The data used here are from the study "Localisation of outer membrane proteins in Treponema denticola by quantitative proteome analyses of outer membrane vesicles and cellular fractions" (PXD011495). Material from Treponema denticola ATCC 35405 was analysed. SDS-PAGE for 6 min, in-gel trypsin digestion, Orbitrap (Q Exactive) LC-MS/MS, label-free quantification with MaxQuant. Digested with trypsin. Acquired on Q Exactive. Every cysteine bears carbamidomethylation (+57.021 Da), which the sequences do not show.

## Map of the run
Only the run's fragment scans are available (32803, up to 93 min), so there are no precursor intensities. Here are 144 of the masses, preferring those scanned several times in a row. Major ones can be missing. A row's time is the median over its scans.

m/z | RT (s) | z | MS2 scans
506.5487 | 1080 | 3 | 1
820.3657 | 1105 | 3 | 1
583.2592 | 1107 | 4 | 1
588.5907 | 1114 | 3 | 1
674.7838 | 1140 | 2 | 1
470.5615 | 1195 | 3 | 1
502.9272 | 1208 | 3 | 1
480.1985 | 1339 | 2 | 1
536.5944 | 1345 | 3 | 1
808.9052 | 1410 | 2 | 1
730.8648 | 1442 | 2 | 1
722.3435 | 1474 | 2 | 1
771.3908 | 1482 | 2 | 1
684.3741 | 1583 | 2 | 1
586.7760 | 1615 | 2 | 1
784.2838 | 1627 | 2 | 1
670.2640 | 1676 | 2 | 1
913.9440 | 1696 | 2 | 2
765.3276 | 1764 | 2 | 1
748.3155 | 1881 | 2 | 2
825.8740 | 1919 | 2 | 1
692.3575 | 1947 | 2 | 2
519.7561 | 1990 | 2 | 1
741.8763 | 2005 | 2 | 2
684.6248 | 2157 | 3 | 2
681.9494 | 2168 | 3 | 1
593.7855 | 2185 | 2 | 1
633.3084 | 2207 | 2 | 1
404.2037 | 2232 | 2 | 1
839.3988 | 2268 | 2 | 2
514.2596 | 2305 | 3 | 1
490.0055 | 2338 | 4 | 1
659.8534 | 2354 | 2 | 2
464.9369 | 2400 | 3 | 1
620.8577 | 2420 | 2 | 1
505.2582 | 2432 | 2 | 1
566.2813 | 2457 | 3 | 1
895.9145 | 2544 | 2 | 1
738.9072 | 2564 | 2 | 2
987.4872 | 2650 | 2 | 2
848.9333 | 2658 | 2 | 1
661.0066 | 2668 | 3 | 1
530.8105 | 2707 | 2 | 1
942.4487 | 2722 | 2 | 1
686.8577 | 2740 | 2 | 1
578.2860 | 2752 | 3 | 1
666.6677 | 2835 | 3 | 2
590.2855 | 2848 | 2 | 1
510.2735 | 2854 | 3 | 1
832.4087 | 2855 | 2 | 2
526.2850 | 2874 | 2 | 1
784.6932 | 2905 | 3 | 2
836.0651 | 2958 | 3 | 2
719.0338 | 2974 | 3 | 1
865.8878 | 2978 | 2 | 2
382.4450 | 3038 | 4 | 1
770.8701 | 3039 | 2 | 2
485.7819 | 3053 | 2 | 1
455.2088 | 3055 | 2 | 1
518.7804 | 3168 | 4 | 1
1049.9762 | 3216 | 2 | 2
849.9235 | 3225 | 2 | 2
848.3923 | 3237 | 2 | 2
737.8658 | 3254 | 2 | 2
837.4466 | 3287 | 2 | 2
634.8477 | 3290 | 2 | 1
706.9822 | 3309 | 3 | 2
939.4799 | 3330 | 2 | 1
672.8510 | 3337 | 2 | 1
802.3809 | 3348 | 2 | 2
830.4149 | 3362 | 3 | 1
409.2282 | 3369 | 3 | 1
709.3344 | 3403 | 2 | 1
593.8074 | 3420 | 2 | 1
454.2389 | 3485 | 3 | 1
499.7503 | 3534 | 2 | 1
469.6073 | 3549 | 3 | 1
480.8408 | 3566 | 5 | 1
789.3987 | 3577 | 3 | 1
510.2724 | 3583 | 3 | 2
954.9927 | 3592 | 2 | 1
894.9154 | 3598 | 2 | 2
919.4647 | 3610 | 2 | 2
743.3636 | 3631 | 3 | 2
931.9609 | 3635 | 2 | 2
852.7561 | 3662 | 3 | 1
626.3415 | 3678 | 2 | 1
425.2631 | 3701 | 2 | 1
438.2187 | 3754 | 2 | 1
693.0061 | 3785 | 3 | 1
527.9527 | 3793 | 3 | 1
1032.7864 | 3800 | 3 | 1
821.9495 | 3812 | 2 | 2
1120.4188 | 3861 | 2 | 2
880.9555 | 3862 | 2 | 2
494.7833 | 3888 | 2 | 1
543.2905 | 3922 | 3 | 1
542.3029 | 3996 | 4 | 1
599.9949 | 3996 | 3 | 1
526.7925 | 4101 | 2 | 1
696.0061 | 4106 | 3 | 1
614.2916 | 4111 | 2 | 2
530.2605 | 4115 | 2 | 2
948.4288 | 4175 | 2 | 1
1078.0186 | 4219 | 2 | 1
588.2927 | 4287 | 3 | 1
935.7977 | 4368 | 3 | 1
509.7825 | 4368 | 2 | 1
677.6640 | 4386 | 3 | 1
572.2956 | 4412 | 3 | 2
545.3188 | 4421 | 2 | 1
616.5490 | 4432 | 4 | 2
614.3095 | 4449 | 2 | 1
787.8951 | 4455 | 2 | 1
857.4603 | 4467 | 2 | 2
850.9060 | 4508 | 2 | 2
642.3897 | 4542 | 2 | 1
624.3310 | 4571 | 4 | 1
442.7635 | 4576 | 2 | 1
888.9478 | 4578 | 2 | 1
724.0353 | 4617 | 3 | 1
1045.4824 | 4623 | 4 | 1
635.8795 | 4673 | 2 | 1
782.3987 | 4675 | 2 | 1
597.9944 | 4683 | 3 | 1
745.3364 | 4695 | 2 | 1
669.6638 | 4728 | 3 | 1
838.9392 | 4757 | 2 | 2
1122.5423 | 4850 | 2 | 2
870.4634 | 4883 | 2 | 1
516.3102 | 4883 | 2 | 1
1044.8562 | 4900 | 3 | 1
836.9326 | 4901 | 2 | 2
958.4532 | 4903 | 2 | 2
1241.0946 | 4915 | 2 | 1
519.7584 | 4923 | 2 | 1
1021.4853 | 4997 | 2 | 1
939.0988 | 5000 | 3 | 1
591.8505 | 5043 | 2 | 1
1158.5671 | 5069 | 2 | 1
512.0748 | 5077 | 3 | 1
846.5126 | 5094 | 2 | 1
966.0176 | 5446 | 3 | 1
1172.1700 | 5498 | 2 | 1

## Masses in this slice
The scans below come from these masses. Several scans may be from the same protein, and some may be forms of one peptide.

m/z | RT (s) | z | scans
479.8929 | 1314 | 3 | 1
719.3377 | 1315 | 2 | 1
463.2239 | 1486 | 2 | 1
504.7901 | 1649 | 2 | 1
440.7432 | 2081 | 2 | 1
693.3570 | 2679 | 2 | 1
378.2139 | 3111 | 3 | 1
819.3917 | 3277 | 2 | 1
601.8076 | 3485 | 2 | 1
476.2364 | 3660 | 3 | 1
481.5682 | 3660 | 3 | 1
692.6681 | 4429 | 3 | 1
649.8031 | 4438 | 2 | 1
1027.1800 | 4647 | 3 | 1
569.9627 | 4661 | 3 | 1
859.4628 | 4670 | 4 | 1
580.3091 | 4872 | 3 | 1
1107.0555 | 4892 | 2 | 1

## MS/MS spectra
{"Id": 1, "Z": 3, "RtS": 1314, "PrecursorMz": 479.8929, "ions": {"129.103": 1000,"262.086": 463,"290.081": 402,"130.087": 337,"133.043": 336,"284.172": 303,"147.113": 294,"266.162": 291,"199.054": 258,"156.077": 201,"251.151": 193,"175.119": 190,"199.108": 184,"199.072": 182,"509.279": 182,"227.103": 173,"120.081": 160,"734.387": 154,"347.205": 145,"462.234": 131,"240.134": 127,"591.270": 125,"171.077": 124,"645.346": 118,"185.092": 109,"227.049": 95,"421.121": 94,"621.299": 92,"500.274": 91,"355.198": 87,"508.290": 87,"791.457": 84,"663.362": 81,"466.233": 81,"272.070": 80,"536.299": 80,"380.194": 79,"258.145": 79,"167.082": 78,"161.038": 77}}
Potential peptides:
- CEMPEKEHIHK | 99%
Ion assignments: 129.103 -> y1-H2O; 130.087 -> y1-NH3; 133.043 -> a1; 147.113 -> y1; 262.086 -> a2; 266.162 -> y2-H2O; 272.070 -> b2-H2O; 284.172 -> y2; 290.081 -> b2; 355.198 -> internal PEK; 380.194 -> internal EHI; 421.121 -> b3; 500.274 -> y8-H2O++; 508.290 -> internal KEHI; 509.279 -> y8++; 621.299 -> internal PEKEH; 645.346 -> y5-H2O; 663.362 -> y5; 734.387 -> internal PEKEHI; 791.457 -> y6

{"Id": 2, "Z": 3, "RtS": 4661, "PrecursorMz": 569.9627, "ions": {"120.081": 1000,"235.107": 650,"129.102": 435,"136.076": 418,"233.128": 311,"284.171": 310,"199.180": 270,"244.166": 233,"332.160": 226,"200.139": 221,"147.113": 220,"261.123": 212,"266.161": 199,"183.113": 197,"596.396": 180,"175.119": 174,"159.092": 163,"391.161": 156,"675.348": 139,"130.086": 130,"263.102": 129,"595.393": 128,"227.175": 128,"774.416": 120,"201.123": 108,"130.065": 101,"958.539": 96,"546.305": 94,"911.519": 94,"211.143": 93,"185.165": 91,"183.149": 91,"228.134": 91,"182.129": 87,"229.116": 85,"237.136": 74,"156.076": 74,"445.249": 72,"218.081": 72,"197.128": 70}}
Potential peptides: unidentified

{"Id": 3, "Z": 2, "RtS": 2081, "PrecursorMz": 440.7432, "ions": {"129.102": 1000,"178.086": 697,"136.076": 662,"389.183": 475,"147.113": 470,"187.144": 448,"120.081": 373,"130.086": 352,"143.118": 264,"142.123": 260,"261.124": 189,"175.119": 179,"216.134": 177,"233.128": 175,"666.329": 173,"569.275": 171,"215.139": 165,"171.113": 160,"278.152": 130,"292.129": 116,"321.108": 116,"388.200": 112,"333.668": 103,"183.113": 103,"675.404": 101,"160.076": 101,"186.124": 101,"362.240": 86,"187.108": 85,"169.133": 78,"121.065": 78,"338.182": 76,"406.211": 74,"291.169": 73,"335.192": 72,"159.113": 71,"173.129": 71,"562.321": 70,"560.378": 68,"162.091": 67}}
Potential peptides:
- AVVFETSK | 30%
Ion assignments: 120.081 -> immonium F; 129.102 -> y1-H2O; 130.086 -> y1-NH3; 143.118 -> a2; 147.113 -> y1; 171.113 -> b2; 216.134 -> y2-H2O; 335.192 -> y3

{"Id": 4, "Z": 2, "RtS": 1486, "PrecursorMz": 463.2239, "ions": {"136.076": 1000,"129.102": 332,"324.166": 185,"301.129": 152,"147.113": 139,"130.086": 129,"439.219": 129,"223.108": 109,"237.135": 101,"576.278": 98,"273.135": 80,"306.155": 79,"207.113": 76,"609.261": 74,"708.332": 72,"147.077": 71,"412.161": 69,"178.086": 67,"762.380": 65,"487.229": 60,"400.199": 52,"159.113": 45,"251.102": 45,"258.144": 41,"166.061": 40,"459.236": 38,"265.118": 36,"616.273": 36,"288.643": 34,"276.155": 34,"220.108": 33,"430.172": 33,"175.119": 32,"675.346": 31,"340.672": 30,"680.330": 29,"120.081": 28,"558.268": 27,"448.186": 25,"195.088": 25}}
Potential peptides:
- YSVHYEK | 99%
Ion assignments: 129.102 -> y1-H2O; 130.086 -> y1-NH3; 136.076 -> immonium Y; 147.113 -> y1; 223.108 -> a2; 237.135 -> internal VH; 251.102 -> b2; 258.144 -> y2-H2O; 273.135 -> internal HY-CO; 276.155 -> y2; 288.643 -> y4++; 301.129 -> internal HY; 306.155 -> internal SVH-H2O; 324.166 -> internal SVH; 400.199 -> internal VHY; 412.161 -> internal HYE-H2O; 430.172 -> internal HYE; 439.219 -> y3; 459.236 -> a4; 487.229 -> b4; 558.268 -> y4-H2O; 576.278 -> y4; 675.346 -> y5; 762.380 -> y6

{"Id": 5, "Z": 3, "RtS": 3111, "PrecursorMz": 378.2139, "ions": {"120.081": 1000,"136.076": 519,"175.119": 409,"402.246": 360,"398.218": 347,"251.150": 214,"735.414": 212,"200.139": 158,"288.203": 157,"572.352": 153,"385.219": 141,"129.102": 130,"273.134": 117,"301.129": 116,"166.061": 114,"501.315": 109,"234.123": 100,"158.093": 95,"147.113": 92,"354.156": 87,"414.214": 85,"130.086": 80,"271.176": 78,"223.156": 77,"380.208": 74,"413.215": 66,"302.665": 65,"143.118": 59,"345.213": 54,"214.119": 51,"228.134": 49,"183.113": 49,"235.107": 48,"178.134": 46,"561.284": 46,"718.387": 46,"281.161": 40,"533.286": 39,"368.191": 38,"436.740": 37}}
Potential peptides:
- FLHYAVNIR | 99%
Ion assignments: 120.081 -> immonium F; 136.076 -> immonium Y; 158.093 -> y1-NH3; 175.119 -> y1; 200.139 -> internal NI-CO; 214.119 -> internal VN; 223.156 -> internal LH-CO; 228.134 -> internal NI; 235.107 -> internal YA; 251.150 -> internal LH; 271.176 -> y2-NH3; 273.134 -> internal HY-CO; 288.203 -> y2; 301.129 -> internal HY; 380.208 -> b3-H2O; 385.219 -> y3-NH3; 398.218 -> b3; 402.246 -> y3; 414.214 -> b7-H2O++; 436.740 -> y7++; 501.315 -> y4; 533.286 -> a4; 561.284 -> b4; 572.352 -> y5; 718.387 -> y6-NH3; 735.414 -> y6

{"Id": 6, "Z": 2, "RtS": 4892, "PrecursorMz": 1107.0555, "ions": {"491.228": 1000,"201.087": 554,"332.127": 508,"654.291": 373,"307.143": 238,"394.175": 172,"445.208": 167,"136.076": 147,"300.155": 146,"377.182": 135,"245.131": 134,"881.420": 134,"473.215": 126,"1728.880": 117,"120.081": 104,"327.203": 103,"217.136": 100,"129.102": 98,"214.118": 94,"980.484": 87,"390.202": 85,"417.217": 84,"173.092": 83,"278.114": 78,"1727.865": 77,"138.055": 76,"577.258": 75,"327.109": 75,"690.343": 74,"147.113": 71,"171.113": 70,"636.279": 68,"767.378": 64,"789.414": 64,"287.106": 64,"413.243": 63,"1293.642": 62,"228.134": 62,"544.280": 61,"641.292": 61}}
Potential peptides:
- AEMLVNYVEALVNIYPSCK | 99%
Ion assignments: 129.102 -> y1-H2O; 136.076 -> immonium Y; 147.113 -> y1; 173.092 -> a2; 201.087 -> b2; 214.118 -> internal VN; 217.136 -> internal ML-CO; 228.134 -> internal NI; 245.131 -> internal ML; 278.114 -> internal NY; 300.155 -> internal VEA; 307.143 -> y2; 327.203 -> internal LVN; 332.127 -> b3; 377.182 -> internal VNY; 394.175 -> y3; 413.243 -> internal VEAL; 417.217 -> a4; 445.208 -> b4; 473.215 -> y4-H2O; 491.228 -> y4; 544.280 -> b5; 636.279 -> y5-H2O; 641.292 -> b6-NH3; 654.291 -> y5; 767.378 -> y6; 881.420 -> y7; 980.484 -> y8; 1293.642 -> y11

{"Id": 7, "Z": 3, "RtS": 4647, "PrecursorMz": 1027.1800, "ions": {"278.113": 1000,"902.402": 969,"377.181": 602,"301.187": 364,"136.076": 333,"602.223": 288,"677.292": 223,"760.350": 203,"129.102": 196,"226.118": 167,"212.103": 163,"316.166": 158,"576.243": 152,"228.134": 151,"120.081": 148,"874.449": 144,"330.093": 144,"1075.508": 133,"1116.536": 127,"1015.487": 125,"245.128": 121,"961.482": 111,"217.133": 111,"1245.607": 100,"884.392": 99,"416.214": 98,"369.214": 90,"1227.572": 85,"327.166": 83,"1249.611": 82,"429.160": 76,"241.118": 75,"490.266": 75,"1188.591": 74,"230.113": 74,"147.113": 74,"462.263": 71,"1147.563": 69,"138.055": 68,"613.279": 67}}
Potential peptides: no reliable match

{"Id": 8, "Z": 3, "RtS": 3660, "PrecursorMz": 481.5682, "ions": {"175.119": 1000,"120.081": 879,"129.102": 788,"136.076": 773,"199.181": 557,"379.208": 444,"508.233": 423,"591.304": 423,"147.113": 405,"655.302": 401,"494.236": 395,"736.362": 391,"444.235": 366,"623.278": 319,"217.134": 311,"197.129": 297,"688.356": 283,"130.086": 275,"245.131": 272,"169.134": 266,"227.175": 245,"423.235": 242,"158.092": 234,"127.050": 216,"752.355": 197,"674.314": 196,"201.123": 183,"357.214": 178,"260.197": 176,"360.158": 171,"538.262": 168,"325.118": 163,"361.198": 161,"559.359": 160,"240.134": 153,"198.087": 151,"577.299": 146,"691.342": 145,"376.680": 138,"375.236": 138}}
Potential peptides:
- KEVYGNPFM[Oxidation]WR | 99%
Ion assignments: 120.081 -> immonium F; 136.076 -> immonium Y; 158.092 -> y1-NH3; 175.119 -> y1; 240.134 -> b2-H2O; 357.214 -> b3; 361.198 -> y2; 376.680 -> y5++; 444.235 -> y3-CH4SO; 508.233 -> y3; 577.299 -> b5; 591.304 -> y4-CH4SO; 655.302 -> y4; 674.314 -> b6-NH3; 688.356 -> y5-CH4SO; 691.342 -> b6; 752.355 -> y5

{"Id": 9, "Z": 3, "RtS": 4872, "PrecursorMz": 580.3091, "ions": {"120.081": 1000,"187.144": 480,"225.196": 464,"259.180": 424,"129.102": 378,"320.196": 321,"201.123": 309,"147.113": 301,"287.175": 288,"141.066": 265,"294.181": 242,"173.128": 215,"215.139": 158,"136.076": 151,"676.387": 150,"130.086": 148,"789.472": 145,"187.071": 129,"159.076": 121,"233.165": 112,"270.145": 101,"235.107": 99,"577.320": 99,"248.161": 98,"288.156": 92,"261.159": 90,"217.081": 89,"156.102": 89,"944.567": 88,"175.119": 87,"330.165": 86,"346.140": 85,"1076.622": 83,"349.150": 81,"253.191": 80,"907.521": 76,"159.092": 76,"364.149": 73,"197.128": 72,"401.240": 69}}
Potential peptides: none found

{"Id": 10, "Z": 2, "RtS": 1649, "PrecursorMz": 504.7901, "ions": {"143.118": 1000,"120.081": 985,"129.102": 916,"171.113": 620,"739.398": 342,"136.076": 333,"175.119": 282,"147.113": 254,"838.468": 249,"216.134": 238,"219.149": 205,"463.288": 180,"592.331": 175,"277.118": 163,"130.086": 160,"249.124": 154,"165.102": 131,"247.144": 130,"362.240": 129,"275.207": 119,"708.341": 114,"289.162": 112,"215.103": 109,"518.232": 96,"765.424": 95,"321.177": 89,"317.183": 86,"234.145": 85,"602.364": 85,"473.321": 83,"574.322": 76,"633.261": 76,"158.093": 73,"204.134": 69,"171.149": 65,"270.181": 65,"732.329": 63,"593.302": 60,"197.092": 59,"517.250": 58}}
Potential peptides:
- AVVFETSKK | 99%
Ion assignments: 120.081 -> immonium F; 129.102 -> y1-H2O; 130.086 -> y1-NH3; 143.118 -> a2; 147.113 -> y1; 171.113 -> b2; 216.134 -> internal SK; 219.149 -> internal VF-CO; 247.144 -> internal VF; 249.124 -> internal FE-CO; 270.181 -> b3; 275.207 -> y2; 277.118 -> internal FE; 317.183 -> internal TSK; 362.240 -> y3; 463.288 -> y4; 574.322 -> y5-H2O; 592.331 -> y5; 739.398 -> y6; 838.468 -> y7

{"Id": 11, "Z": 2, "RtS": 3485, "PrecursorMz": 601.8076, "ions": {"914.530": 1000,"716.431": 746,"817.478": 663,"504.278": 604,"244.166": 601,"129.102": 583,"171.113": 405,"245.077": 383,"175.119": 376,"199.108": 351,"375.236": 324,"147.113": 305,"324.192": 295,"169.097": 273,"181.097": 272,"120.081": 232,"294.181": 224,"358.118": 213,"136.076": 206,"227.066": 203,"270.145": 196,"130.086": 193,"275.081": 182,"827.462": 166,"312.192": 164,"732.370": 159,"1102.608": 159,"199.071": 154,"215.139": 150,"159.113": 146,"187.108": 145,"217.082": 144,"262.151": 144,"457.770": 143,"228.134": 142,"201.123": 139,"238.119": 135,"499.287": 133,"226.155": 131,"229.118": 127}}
Potential peptides:
- EDILNCTLPK | 90%
Ion assignments: 129.102 -> y1-H2O; 130.086 -> y1-NH3; 147.113 -> y1; 217.082 -> a2; 226.155 -> y2-H2O; 227.066 -> b2-H2O; 244.166 -> y2; 245.077 -> b2; 732.370 -> y6

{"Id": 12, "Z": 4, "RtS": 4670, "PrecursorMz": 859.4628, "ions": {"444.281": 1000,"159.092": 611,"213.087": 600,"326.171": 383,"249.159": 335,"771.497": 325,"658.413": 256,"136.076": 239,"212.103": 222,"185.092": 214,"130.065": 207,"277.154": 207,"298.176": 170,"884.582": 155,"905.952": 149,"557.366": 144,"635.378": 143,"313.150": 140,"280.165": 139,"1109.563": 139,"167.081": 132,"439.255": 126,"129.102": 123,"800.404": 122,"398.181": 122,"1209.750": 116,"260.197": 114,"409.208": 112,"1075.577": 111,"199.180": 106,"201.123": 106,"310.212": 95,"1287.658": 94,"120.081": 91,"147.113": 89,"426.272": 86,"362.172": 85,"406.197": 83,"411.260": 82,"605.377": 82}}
Potential peptides:
- LYEANKDKLPDPTNPNWVEPDIILTIPSIK with an M+1 precursor | 90%
Ion assignments: 129.102 -> y1-H2O; 136.076 -> immonium Y; 147.113 -> y1; 159.092 -> immonium W; 167.081 -> internal PS-H2O; 185.092 -> internal PS; 201.123 -> internal SI; 212.103 -> internal NP; 213.087 -> internal PD; 249.159 -> a2; 260.197 -> y2; 277.154 -> b2; 280.165 -> internal IPS-H2O; 298.176 -> internal IPS; 313.150 -> internal PTN; 326.171 -> internal LPD; 398.181 -> internal PNW; 406.197 -> b3; 411.260 -> internal IPSI; 426.272 -> y4-H2O; 439.255 -> internal PDII; 444.281 -> y4; 557.366 -> y5; 605.377 -> y11++; 658.413 -> y6; 771.497 -> y7; 800.404 -> b14++; 884.582 -> y8; 905.952 -> b16++; 1075.577 -> b9; 1209.750 -> y11; 1287.658 -> b11

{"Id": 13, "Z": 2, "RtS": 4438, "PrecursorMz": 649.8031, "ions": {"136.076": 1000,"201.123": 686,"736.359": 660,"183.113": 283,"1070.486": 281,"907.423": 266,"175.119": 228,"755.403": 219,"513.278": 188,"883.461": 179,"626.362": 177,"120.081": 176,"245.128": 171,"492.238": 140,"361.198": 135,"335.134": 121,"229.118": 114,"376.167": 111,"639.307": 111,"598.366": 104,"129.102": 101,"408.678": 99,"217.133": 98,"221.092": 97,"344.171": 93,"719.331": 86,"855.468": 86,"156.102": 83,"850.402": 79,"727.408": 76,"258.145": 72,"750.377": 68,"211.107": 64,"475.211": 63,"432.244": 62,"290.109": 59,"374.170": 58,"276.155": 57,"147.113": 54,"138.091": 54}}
Potential peptides:
- EVYGNPFMWR | 99%
Ion assignments: 120.081 -> immonium F; 136.076 -> immonium Y; 175.119 -> y1; 201.123 -> a2; 211.107 -> b2-H2O; 217.133 -> internal PF-CO; 221.092 -> internal YG; 229.118 -> b2; 245.128 -> internal PF; 335.134 -> internal YGN; 344.171 -> y2-NH3; 361.198 -> y2; 374.170 -> b3-H2O; 376.167 -> internal PFM; 475.211 -> y3-NH3; 492.238 -> y3; 639.307 -> y4; 719.331 -> y5-NH3; 736.359 -> y5; 850.402 -> y6; 907.423 -> y7; 1070.486 -> y8

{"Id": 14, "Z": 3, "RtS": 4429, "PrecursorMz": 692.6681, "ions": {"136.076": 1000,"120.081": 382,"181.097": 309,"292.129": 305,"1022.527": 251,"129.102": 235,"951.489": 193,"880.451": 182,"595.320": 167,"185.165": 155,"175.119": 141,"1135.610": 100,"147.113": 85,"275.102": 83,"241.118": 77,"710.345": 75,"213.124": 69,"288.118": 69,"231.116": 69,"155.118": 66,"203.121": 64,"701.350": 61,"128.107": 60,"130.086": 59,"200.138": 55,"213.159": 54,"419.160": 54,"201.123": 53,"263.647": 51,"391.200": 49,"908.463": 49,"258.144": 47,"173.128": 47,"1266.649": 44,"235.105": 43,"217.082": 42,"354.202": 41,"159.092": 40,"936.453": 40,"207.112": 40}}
Potential peptides:
- YQVMATDMLAAGLDYKER with an M+1 precursor | 99%
Ion assignments: 136.076 -> immonium Y; 175.119 -> y1; 203.121 -> internal VM-CO; 217.082 -> internal TD; 231.116 -> internal VM; 258.144 -> internal KE; 275.102 -> b2-NH3; 288.118 -> internal ATD; 292.129 -> b2; 391.200 -> b3; 419.160 -> internal MATD; 595.320 -> y4; 710.345 -> y5; 880.451 -> y7; 951.489 -> y8; 1022.527 -> y9; 1135.610 -> y10; 1266.649 -> y11

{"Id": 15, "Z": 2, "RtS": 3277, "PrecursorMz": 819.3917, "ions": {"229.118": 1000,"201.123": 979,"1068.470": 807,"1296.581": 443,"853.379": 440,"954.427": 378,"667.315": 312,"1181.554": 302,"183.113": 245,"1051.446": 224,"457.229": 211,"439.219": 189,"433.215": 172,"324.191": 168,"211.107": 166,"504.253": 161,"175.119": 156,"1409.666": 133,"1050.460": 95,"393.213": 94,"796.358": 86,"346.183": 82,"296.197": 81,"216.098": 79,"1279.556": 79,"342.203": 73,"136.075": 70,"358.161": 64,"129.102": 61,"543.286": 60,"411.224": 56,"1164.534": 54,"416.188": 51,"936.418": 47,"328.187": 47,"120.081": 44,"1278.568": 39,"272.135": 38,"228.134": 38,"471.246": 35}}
Potential peptides:
- EVIDINTGEYASGNR | 99%
Ion assignments: 136.075 -> immonium Y; 175.119 -> y1; 201.123 -> a2; 211.107 -> b2-H2O; 216.098 -> internal NT; 228.134 -> internal IN; 229.118 -> b2; 272.135 -> y2-NH3; 324.191 -> b3-H2O; 328.187 -> internal VID; 342.203 -> b3; 346.183 -> y3; 416.188 -> y4-NH3; 433.215 -> y4; 439.219 -> b4-H2O; 457.229 -> b4; 504.253 -> y5; 667.315 -> y6; 796.358 -> y7; 853.379 -> y8; 936.418 -> y9-H2O; 954.427 -> y9; 1050.460 -> y10-H2O; 1051.446 -> y10-NH3; 1068.470 -> y10; 1164.534 -> y11-NH3; 1181.554 -> y11; 1278.568 -> y12-H2O; 1279.556 -> y12-NH3; 1296.581 -> y12; 1409.666 -> y13

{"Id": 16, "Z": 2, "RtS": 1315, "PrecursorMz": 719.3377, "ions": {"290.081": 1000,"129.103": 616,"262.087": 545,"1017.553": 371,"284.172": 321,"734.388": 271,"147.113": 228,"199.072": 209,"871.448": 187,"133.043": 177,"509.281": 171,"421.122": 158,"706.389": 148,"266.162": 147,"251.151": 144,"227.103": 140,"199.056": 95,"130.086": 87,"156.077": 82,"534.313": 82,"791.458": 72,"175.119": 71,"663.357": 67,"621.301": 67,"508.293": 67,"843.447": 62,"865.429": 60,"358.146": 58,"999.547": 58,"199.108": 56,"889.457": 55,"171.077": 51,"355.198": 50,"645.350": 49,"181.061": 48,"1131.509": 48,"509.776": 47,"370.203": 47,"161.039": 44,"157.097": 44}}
Same neutral mass as scan 1, at another charge and at about the same time. Recurring here: scan 1's b2, b3, y1, y2, y5, y6 and y8++.
Potential peptides:
- CEMPEKEHIHK | 99%
Ion assignments: 129.103 -> y1-H2O; 130.086 -> y1-NH3; 133.043 -> a1; 147.113 -> y1; 199.108 -> internal PE-CO; 227.103 -> internal PE; 251.151 -> internal HI; 262.087 -> a2; 266.162 -> y2-H2O; 284.172 -> y2; 290.081 -> b2; 355.198 -> internal PEK; 358.146 -> internal EMP; 421.122 -> b3; 508.293 -> internal KEHI; 509.281 -> y8++; 534.313 -> y4; 621.301 -> internal PEKEH; 645.350 -> y5-H2O; 663.357 -> y5; 734.388 -> internal PEKEHI; 791.458 -> y6; 999.547 -> y8-H2O; 1017.553 -> y8

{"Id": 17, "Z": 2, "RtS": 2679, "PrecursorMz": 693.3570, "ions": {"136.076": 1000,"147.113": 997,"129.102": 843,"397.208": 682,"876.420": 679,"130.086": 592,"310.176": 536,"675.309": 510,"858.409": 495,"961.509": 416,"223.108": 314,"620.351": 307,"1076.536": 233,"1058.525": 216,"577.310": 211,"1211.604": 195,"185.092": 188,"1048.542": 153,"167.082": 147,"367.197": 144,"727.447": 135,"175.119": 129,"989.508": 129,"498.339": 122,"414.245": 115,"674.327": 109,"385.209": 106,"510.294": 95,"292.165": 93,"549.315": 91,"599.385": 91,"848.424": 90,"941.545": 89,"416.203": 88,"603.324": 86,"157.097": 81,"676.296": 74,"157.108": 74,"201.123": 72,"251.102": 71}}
Potential peptides:
- RSGLYDPSISYK | 99%
Ion assignments: 129.102 -> y1-H2O; 130.086 -> y1-NH3; 136.076 -> immonium Y; 147.113 -> y1; 157.097 -> internal PS-CO; 167.082 -> internal PS-H2O; 185.092 -> internal PS; 201.123 -> internal SI; 223.108 -> internal SY-CO; 251.102 -> internal SY; 292.165 -> y2-H2O; 310.176 -> y2; 385.209 -> internal PSIS; 397.208 -> y3; 414.245 -> b4; 510.294 -> y4; 549.315 -> a5; 577.310 -> b5; 674.327 -> b6-H2O; 675.309 -> b6-NH3; 848.424 -> a8; 858.409 -> b8-H2O; 876.420 -> b8; 961.509 -> a9; 989.508 -> b9; 1048.542 -> a10; 1058.525 -> b10-H2O; 1076.536 -> b10; 1211.604 -> y11-H2O
Another precursor seems to contribute: KNM[Oxidation]EASSTTTADVQTPILR, 3+, precursor 693.69. Ions: 175.119 -> y1; 498.339 -> y4; 599.385 -> y5; 727.447 -> y6; 941.545 -> y8

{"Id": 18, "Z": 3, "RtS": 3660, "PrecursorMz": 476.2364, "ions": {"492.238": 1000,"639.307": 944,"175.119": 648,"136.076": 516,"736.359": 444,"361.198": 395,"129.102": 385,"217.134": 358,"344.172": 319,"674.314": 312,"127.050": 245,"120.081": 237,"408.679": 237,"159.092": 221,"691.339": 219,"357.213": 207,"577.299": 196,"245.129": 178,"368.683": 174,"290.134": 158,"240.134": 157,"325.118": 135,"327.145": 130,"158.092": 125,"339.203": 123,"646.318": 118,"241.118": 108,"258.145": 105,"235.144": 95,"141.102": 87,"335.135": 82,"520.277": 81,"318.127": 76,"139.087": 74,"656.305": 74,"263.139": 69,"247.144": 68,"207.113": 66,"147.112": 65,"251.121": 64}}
Relative to scan 8, the neutral mass is about 16.00 Da lighter. Recurring here: that scan's b3, b5, b6, y1 and y2. Shifted by that mass, divided by the ion's charge: that scan's y3 to 492.238, y4 to 639.307, y5 to 736.359, y5++ to 368.683.
Potential peptides:
- KEVYGNPFMWR | 99%
Ion assignments: 120.081 -> immonium F; 136.076 -> immonium Y; 158.092 -> y1-NH3; 159.092 -> immonium W; 175.119 -> y1; 217.134 -> internal PF-CO; 235.144 -> internal VY-CO; 240.134 -> b2-H2O; 241.118 -> b2-NH3; 245.129 -> internal PF; 258.145 -> b2; 263.139 -> internal VY; 290.134 -> internal MW-CO; 318.127 -> internal MW; 335.135 -> internal YGN; 339.203 -> b3-H2O; 344.172 -> y2-NH3; 357.213 -> b3; 361.198 -> y2; 368.683 -> y5++; 492.238 -> y3; 520.277 -> b4; 577.299 -> b5; 639.307 -> y4; 674.314 -> b6-NH3; 691.339 -> b6; 736.359 -> y5

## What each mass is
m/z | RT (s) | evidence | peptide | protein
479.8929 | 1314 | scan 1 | CEMPEKEHIHK | DUF4261 domain-containing protein (Q73Q90)
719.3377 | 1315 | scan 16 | CEMPEKEHIHK | DUF4261 domain-containing protein (Q73Q90)
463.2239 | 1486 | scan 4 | YSVHYEK | DUF4261 domain-containing protein (Q73Q90)
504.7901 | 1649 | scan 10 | AVVFETSKK | DUF4261 domain-containing protein (Q73Q90)
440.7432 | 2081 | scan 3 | AVVFETSK (only a guess) | DUF4261 domain-containing protein (Q73Q90), if the peptide is right
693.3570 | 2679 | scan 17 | RSGLYDPSISYK | Treponemal membrane protein, putative (Q73JI5)
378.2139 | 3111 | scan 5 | FLHYAVNIR | DUF4261 domain-containing protein (Q73Q90)
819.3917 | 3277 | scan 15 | EVIDINTGEYASGNR | DUF4261 domain-containing protein (Q73Q90)
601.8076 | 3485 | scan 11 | EDILNCTLPK | DUF4261 domain-containing protein (Q73Q90)
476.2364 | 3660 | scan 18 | KEVYGNPFMWR | Treponemal membrane protein, putative (Q73JI5)
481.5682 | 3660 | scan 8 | KEVYGNPFM[Oxidation]WR | Treponemal membrane protein, putative (Q73JI5)
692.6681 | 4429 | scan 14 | YQVMATDMLAAGLDYKER with an M+1 precursor | DUF4261 domain-containing protein (Q73Q90)
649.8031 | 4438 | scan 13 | EVYGNPFMWR | Treponemal membrane protein, putative (Q73JI5)
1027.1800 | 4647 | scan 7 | no label | -
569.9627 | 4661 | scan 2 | no label | -
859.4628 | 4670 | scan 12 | LYEANKDKLPDPTNPNWVEPDIILTIPSIK with an M+1 precursor | Treponemal membrane protein, putative (Q73JI5)
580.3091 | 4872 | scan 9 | no label | -
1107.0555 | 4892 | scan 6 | AEMLVNYVEALVNIYPSCK | DUF4261 domain-containing protein (Q73Q90)

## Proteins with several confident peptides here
- Scans 1, 4, 5, 6, 10, 11, 14, 15 and 16: 8 peptides of DUF4261 domain-containing protein (TDE_0553, Q73Q90). These scans cover residues 38-48, 74-80, 125-170, 175-184, 188-196 and 285-299 of its 299 residues. Scan 3 may belong here too.
- Scans 8, 12, 13, 17 and 18: 4 peptides of Treponemal membrane protein, putative (TDE_2433, Q73JI5). These scans cover residues 174-184, 186-215 and 219-230 of its 233 residues.